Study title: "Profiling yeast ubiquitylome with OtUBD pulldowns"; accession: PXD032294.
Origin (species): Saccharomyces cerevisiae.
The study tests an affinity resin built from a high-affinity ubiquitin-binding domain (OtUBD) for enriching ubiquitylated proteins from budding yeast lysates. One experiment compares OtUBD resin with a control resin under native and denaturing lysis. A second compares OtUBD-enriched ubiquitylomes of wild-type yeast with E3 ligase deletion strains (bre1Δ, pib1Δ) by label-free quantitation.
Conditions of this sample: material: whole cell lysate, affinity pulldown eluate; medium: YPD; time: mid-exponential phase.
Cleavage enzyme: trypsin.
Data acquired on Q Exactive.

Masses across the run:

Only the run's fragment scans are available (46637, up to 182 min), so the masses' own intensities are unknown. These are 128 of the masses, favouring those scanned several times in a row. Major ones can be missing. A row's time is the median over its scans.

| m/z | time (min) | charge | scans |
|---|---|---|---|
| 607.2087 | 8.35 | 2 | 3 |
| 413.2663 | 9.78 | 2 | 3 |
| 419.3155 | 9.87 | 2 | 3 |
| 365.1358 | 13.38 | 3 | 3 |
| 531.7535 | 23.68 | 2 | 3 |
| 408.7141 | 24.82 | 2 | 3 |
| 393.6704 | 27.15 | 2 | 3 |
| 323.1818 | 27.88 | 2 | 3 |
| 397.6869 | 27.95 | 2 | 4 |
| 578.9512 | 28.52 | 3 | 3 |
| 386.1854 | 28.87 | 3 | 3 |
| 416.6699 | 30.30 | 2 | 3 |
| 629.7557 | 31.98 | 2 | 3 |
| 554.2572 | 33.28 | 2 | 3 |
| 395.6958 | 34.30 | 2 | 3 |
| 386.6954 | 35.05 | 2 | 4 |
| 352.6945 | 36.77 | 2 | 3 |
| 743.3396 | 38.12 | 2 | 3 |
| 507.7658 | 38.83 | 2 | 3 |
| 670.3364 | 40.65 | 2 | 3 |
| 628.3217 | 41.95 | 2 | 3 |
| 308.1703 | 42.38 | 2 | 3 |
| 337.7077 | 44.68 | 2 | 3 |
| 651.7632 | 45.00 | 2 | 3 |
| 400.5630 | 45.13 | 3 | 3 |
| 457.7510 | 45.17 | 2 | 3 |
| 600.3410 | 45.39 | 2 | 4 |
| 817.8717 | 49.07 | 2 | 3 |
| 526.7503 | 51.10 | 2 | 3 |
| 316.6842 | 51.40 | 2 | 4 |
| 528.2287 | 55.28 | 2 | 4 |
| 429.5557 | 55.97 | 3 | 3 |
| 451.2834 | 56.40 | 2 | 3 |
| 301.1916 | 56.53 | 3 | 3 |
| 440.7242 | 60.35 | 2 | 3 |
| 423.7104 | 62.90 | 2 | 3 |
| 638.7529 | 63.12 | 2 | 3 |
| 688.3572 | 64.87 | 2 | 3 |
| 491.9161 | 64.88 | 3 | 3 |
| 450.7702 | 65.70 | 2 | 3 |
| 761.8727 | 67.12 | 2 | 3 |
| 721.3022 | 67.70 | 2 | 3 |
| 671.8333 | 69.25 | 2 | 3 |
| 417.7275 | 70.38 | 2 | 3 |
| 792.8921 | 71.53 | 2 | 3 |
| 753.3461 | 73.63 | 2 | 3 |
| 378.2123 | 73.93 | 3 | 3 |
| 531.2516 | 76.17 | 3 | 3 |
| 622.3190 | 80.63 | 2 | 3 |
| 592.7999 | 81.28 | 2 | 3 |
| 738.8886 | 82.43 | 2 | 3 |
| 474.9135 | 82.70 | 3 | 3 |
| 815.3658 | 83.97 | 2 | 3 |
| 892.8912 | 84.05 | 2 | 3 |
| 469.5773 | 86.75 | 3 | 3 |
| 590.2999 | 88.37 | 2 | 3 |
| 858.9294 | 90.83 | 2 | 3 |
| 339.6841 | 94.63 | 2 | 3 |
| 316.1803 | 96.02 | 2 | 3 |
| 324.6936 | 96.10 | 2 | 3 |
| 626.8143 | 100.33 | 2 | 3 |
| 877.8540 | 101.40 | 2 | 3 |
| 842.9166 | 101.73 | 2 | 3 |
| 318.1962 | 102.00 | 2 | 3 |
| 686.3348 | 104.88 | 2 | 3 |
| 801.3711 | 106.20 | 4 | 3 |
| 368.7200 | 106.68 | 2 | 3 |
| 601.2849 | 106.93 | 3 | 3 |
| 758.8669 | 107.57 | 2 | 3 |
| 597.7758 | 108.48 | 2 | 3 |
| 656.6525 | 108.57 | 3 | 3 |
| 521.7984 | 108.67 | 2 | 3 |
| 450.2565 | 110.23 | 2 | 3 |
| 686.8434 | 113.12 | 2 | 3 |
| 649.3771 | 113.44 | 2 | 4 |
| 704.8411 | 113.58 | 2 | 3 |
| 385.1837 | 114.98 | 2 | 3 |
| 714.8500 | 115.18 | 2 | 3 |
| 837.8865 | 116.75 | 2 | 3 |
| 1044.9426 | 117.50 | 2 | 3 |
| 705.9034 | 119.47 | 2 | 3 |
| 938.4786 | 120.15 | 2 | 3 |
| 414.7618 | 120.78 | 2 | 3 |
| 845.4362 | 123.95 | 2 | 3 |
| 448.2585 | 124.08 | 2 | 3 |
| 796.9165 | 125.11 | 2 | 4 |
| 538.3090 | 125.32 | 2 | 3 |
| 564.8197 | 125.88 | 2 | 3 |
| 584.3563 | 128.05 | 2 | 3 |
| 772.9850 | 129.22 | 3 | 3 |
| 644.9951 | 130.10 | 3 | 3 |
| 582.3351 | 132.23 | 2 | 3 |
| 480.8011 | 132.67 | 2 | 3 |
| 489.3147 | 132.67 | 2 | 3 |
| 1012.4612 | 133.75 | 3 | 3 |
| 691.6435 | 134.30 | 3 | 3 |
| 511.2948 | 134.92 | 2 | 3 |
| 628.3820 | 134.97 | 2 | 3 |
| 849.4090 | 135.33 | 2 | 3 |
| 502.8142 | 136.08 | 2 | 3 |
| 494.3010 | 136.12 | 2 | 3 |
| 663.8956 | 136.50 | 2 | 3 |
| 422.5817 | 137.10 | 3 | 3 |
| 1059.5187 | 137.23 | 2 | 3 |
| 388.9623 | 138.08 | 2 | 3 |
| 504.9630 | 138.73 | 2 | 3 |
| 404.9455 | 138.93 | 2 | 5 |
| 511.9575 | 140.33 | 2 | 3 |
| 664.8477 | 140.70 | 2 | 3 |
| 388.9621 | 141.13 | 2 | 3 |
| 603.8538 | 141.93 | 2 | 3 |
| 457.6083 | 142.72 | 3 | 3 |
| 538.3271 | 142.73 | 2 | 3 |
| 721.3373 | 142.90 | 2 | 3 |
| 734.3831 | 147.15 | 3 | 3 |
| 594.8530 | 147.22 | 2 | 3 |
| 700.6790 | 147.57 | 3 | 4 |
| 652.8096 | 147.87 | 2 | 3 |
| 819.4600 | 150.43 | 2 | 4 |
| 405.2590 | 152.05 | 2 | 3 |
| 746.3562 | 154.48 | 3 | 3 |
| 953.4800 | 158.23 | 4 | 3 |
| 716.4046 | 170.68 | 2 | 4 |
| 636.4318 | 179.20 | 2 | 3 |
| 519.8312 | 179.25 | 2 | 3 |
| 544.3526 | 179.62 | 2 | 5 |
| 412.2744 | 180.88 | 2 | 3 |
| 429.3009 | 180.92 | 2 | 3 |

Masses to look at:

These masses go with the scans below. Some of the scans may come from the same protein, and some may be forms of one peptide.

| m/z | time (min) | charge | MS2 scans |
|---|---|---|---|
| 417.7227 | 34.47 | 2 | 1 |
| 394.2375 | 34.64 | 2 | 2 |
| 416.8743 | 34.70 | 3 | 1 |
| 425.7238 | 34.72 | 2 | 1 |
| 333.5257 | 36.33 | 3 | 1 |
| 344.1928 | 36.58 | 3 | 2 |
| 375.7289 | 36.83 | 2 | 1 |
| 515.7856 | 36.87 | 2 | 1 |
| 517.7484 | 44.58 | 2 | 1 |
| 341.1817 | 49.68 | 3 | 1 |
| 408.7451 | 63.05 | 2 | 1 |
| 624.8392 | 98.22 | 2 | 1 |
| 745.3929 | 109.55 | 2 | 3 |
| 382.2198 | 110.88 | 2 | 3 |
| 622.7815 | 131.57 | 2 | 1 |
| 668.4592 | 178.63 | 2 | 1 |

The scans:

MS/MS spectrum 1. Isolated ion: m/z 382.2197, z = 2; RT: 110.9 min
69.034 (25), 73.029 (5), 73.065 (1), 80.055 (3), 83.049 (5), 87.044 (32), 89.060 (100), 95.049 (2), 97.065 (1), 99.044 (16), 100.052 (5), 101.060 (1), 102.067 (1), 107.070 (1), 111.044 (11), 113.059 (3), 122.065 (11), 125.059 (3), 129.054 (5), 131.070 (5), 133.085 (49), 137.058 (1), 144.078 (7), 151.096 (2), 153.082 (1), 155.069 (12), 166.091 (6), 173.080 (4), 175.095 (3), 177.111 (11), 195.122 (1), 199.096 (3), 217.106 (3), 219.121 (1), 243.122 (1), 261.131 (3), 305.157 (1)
Peak identities: none
Candidate sequences: no reliable match

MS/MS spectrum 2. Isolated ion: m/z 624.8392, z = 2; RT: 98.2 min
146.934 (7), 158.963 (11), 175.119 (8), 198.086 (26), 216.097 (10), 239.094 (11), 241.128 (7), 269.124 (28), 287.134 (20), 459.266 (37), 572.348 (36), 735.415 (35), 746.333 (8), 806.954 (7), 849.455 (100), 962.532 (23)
Peak identities: 175.119 (y1 +R) | 459.266 (y4 +GNI) | 572.348 (y5 +I) | 735.415 (y6 +Y) | 849.455 (y7 +N) | 962.532 (y8 +I) | 216.097 (b3 +AGS) | 287.134 (b4 +A) | 198.086 (b3-H2O) | 269.124 (b4-H2O)
Candidate sequences:
  AGSAINYIGNIR, 0.99
From: Homocitrate dehydratase, mitochondrial (ACO2, P39533)

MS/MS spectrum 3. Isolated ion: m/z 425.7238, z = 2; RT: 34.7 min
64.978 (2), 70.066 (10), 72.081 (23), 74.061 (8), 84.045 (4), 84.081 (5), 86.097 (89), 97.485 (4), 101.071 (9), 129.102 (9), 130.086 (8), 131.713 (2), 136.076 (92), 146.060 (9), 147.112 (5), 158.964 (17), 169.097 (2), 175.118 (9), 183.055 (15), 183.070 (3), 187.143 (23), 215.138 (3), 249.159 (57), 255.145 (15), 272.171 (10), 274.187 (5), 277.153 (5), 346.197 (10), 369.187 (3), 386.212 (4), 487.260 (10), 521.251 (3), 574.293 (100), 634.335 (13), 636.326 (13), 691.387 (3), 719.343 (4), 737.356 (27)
Peak identities: 175.118 (y1 +R) | 272.171 (y2 +P) | 386.212 (y3 +N) | 487.260 (y4 +T) | 574.293 (y5 +S) | 737.356 (y6 +Y) | 277.153 (b2 +LY) | 255.145 (y2-NH3) | 719.343 (y6-H2O) | 249.159 (a2) | 70.066 (imm P) | 74.061 (imm T) | 86.097 (imm L/I) | 136.076 (imm Y)
Candidate sequences:
  LYSTNPR, 0.99
From: Eukaryotic translation initiation factor 3 subunit A (RPG1, P38249)

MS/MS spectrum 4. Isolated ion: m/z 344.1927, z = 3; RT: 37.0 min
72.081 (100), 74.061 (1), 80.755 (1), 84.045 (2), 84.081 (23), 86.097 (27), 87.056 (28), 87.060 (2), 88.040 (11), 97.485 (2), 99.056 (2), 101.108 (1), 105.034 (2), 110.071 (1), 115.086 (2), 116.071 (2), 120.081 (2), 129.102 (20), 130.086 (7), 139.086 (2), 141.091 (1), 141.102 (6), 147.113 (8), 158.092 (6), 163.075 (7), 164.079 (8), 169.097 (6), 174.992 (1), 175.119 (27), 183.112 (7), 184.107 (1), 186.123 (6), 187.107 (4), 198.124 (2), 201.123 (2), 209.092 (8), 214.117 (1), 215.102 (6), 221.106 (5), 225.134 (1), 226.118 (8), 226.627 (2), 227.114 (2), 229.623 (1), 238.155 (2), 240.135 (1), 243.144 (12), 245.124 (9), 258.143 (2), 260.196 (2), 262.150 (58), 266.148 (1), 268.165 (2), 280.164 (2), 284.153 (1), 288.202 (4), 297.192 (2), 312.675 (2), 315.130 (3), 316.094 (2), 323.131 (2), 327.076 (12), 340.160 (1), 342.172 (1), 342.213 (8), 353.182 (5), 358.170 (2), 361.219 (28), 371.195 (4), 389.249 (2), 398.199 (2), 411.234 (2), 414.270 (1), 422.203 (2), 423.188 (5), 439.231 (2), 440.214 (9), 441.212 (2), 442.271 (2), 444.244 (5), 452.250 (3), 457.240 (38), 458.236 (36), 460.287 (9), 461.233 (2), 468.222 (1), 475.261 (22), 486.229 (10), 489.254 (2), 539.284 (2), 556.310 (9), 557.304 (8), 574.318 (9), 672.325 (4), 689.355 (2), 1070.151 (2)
Peak identities: 175.119 (y1 +R) | 262.150 (y2 +S) | 361.219 (y3 +V) | 475.261 (y4 +N) | 689.355 (y6 +DV) | 243.144 (b2 +NK) | 342.213 (b3 +V) | 457.240 (b4 +D) | 556.310 (b5 +V) | 158.092 (y1-NH3) | 245.124 (y2-NH3) | 458.236 (y4-NH3) | 229.623 (y4-NH3 2+) | 557.304 (y5-NH3) | 672.325 (y6-NH3) | 225.134 (b2-H2O) | 226.118 (b2-NH3) | 439.231 (b4-H2O) | 440.214 (b4-NH3) | 539.284 (b5-NH3) | 87.056 (a1) | 169.097 (int. VS-H2O) | 186.123 (int. VN-CO) | 187.107 (int. VS) | 214.117 (int. VN) | 215.102 (int. VD) | 72.081 (imm V) | 84.081 (imm K-NH3) | 88.040 (imm D) | 101.108 (imm K)
Candidate sequences:
  NKVDVNVSR, 0.99
From: Glutamate--tRNA ligase, cytoplasmic (GUS1, P46655)

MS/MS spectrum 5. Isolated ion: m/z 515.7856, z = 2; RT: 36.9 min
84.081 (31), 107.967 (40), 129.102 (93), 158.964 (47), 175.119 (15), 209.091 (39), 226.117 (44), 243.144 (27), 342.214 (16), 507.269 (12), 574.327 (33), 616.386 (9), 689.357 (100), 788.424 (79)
Same neutral mass as scan 4, in a different charge state and at about the same time. Shared peaks include that scan's b2, b3, y1 and y6.
Peak identities: 175.119 (y1 +R) | 574.327 (y5) | 689.357 (y6 +D) | 788.424 (y7 +V) | 243.144 (b2 +NK) | 342.214 (b3 +V) | 226.117 (b2-NH3) | 507.269 (prec-NH3 2+) | 84.081 (imm K-NH3)
Candidate sequences:
  NKVDVNVSR, 0.99
From: Glutamate--tRNA ligase, cytoplasmic (GUS1, P46655)

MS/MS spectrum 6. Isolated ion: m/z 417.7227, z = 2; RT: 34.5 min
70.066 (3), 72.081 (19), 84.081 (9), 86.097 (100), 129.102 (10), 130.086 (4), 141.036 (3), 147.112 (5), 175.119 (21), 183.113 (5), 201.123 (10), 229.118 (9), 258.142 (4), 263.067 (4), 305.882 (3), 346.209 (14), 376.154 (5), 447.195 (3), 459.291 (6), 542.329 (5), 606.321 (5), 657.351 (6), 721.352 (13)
Peak identities: 147.112 (y1 +K) | 346.209 (y3 +AQ) | 459.291 (y4 +I) | 606.321 (y5 +M[+15.9949]) | 721.352 (y6 +D) | 229.118 (b2 +LD) | 376.154 (b3 +M[+15.9949]) | 129.102 (y1-H2O) | 130.086 (y1-NH3) | 258.142 (y2-NH3) | 542.329 (y5-CH4SO) | 657.351 (y6-CH4SO) | 201.123 (a2) | 263.067 (int. DM[+15.9949]) | 84.081 (imm K-NH3) | 86.097 (imm L/I)
Candidate sequences:
  LDM[+15.9949]IAQK, 0.99
From: Eukaryotic translation initiation factor 3 subunit A (RPG1, P38249)

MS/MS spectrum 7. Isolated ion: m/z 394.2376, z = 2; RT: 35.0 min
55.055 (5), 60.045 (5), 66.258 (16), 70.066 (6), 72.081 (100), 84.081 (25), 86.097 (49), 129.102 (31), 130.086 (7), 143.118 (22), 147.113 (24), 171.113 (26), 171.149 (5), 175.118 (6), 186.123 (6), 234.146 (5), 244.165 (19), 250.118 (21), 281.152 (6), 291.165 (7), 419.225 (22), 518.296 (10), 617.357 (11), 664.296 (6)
Peak identities: 147.113 (y1 +K) | 291.165 (y3 +SG) | 419.225 (y5 +GA) | 518.296 (y6 +V) | 617.357 (y7 +V) | 171.113 (b2 +VA) | 129.102 (y1-H2O) | 130.086 (y1-NH3) | 186.123 (y2-H2O) | 143.118 (a2) | 60.045 (imm S) | 72.081 (imm V) | 84.081 (imm K-NH3)
Candidate sequences:
  VAVVGASGK, 0.99
From: UPF0659 protein YMR090W (YMR090W, Q04304)

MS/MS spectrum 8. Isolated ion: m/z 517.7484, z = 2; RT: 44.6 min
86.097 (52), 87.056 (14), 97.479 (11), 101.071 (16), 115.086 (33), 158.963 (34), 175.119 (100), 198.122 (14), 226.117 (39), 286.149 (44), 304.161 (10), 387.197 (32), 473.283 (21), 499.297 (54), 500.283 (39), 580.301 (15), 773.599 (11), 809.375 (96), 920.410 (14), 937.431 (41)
Peak identities: 175.119 (y1 +R) | 304.161 (y2 +E) | 580.301 (y4 +YI) | 809.375 (y6 +ND) | 937.431 (y7 +Q) | 226.117 (b2 +PQ) | 286.149 (y2-H2O) | 920.410 (y7-NH3) | 198.122 (a2) | 86.097 (imm L/I) | 87.056 (imm N) | 101.071 (imm Q)
Candidate sequences:
  PQNDYIER, 0.99
From: Ribosome biogenesis protein NSA2 (NSA2, P40078)

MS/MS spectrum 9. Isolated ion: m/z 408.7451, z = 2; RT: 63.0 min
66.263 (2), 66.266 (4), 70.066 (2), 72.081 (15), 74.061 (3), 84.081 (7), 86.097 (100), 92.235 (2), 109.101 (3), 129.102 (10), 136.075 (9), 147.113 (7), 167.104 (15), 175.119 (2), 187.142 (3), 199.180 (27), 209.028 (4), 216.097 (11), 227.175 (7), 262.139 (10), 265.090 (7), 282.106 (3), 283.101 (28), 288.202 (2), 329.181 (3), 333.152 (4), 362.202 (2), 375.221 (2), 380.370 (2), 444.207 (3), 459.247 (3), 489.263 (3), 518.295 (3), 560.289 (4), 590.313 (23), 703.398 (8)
Peak identities: 147.113 (y1 +K) | 262.139 (y2 +D) | 375.221 (y3 +L) | 489.263 (y4 +N) | 590.313 (y5 +T) | 703.398 (y6 +L) | 227.175 (b2 +LL) | 129.102 (y1-H2O) | 199.180 (a2) | 216.097 (int. TN) | 329.181 (int. LTN) | 444.207 (int. TNLD) | 74.061 (imm T) | 84.081 (imm K-NH3) | 86.097 (imm L/I)
Candidate sequences:
  LLTNLDK, 0.99
From: Homocitrate dehydratase, mitochondrial (ACO2, P39533)

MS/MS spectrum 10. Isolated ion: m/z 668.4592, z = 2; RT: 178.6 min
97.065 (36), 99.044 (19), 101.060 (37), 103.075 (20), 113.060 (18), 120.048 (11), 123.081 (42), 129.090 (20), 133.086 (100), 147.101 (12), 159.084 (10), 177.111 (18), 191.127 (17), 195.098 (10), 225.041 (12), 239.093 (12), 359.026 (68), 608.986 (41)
Peak identities: none
Candidate sequences: no peptide assigned

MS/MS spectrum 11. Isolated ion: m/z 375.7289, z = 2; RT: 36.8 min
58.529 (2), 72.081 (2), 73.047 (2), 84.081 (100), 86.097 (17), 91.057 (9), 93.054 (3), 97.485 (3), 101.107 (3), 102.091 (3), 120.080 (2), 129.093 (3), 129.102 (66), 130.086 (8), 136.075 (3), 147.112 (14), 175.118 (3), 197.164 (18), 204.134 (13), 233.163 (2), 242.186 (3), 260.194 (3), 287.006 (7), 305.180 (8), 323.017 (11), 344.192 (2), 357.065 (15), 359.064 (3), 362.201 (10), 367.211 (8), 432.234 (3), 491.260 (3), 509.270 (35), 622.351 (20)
Peak identities: 147.112 (y1 +K) | 204.134 (y2 +G) | 305.180 (y3 +T) | 362.201 (y4 +G) | 509.270 (y5 +F) | 622.351 (y6 +I) | 242.186 (b2 +KI) | 129.102 (y1-H2O) | 130.086 (y1-NH3) | 344.192 (y4-H2O) | 491.260 (y5-H2O) | 101.107 (a1) | 367.211 (prec-NH3 2+) | 84.081 (imm K-NH3) | 86.097 (imm L/I) | 120.080 (imm F)
Candidate sequences:
  KIFGTGK, 0.99
From: Small ribosomal subunit protein eS24A (RPS24A, P0CX31)

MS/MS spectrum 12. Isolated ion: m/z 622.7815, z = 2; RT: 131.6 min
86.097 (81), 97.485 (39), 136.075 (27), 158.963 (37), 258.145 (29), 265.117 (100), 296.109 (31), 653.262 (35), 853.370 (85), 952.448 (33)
Peak identities: 296.109 (y2 +C[+45.9877]K) | 653.262 (y5 +LED) | 853.370 (y7 +SL) | 952.448 (y8 +V) | 265.117 (a2) | 86.097 (imm L/I) | 136.075 (imm Y)
Candidate sequences:
  EYVSLLEDC[+45.9877]K, 0.90
From: Monothiol glutaredoxin-3 (GRX3, Q03835)

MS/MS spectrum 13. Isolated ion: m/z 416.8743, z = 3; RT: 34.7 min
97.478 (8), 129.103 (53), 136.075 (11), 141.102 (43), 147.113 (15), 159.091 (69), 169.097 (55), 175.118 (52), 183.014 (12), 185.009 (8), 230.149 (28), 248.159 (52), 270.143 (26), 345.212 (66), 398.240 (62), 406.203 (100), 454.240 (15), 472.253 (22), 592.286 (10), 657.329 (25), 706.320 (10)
Peak identities: 175.118 (y1 +R) | 406.203 (y4 +GSS) | 592.286 (y5 +W) | 706.320 (y7 +GG) | 472.253 (b6) | 657.329 (b9 +AGG) | 454.240 (b6-H2O) | 159.091 (imm W)
Candidate sequences:
  KAGGASAGGWGSSR, 0.90
From: ATP-dependent RNA helicase DED1 (DED1, P06634)

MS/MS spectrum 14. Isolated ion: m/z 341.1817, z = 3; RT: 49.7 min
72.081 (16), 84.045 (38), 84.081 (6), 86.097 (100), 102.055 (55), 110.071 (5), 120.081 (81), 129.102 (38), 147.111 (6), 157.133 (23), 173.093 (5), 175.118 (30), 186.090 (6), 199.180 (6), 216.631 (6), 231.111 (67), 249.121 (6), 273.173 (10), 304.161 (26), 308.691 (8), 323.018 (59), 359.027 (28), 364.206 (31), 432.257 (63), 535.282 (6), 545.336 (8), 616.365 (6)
Peak identities: 175.118 (y1 +R) | 304.161 (y2 +E) | 432.257 (y3 +K) | 216.631 (y3 2+) | 545.336 (y4 +I) | 273.173 (y4 2+) | 308.691 (y5 2+ +A) | 364.206 (y6-H2O 2+) | 102.055 (a1) | 249.121 (a2) | 84.045 (imm E-H2O) | 84.081 (imm K-NH3) | 86.097 (imm L/I) | 120.081 (imm F)
Candidate sequences:
  EFEAIKER, 0.99
From: Eukaryotic translation initiation factor 3 subunit A (RPG1, P38249)

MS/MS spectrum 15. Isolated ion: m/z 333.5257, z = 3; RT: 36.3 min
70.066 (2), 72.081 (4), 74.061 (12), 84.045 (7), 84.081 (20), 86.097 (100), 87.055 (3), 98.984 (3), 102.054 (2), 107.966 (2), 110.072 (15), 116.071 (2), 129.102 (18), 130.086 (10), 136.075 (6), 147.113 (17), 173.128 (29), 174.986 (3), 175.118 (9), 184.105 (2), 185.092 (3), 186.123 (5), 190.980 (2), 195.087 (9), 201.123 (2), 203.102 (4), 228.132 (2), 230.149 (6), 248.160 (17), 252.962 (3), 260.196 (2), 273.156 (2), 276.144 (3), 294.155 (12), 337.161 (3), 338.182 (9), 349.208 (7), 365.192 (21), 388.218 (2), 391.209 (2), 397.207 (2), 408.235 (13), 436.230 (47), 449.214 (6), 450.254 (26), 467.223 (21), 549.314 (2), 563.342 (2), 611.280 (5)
Peak identities: 147.113 (y1 +K) | 74.061 (y1 2+) | 248.160 (y2 +T) | 349.208 (y3 +T) | 450.254 (y4 +T) | 563.342 (y5 +I) | 195.087 (b2 +HG) | 294.155 (b3 +V) | 365.192 (b4 +A) | 436.230 (b5 +A) | 549.314 (b6 +I) | 129.102 (y1-H2O) | 130.086 (y1-NH3) | 230.149 (y2-H2O) | 116.071 (y2-NH3 2+) | 276.144 (b3-H2O) | 408.235 (a5) | 185.092 (int. TT-H2O) | 203.102 (int. TT) | 228.132 (int. GVA) | 72.081 (imm V) | 84.081 (imm K-NH3) | 86.097 (imm L/I) | 110.072 (imm H)
Candidate sequences:
  HGVAAITTTK, 0.99
From: Phospho-2-dehydro-3-deoxyheptonate aldolase, tyrosine-inhibited (ARO4, P32449)

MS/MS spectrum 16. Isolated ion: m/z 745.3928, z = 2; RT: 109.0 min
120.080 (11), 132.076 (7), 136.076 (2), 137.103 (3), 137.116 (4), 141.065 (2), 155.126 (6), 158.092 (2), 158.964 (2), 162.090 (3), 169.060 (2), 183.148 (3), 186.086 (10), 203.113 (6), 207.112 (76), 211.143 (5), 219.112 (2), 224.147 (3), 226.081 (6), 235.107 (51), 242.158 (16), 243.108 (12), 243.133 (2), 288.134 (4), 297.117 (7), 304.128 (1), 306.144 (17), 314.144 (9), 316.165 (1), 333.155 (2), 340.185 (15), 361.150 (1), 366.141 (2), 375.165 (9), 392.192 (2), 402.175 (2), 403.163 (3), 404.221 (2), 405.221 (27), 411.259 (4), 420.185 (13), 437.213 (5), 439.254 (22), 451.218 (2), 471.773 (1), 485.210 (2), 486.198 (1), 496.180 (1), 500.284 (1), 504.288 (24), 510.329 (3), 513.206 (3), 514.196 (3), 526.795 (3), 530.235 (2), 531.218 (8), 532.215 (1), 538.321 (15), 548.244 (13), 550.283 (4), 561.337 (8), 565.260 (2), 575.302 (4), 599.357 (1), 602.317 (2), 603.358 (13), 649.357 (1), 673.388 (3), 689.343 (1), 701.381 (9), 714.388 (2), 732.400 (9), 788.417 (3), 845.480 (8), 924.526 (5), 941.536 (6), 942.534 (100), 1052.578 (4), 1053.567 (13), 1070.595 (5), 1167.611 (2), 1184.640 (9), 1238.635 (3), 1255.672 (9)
Peak identities: none
Candidate sequences: no peptide assigned

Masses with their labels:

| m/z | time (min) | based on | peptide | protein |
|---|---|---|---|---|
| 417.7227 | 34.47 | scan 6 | LDM[+15.9949]IAQK | RPG1 |
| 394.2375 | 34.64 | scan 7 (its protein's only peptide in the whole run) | VAVVGASGK | YMR090W (rests on one peptide) |
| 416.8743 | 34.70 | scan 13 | KAGGASAGGWGSSR | DED1 |
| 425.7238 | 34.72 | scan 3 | LYSTNPR | RPG1 |
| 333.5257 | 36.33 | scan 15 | HGVAAITTTK | ARO4 |
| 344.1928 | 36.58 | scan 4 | NKVDVNVSR | GUS1 |
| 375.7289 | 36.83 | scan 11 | KIFGTGK | RPS24A |
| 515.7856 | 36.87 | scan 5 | NKVDVNVSR | GUS1 |
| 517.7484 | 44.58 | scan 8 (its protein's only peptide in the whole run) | PQNDYIER | NSA2 (rests on one peptide) |
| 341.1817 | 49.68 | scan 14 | EFEAIKER | RPG1 |
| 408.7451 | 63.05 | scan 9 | LLTNLDK | ACO2 |
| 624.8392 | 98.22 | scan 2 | AGSAINYIGNIR | ACO2 |
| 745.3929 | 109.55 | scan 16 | not assigned | - |
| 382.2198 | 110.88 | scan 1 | not assigned | - |
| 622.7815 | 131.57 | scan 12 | EYVSLLEDC[+45.9877]K | GRX3 |
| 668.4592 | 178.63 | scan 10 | not assigned | - |

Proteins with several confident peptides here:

- Scans 2 and 9: 2 peptides of Homocitrate dehydratase, mitochondrial (ACO2, P39533). These scans cover residues 38-44 and 775-786 of its 789 residues.
- Scans 3, 6 and 14: 3 peptides of Eukaryotic translation initiation factor 3 subunit A (RPG1, P38249). These scans cover residues 309-315, 660-667 and 899-905 of its 964 residues.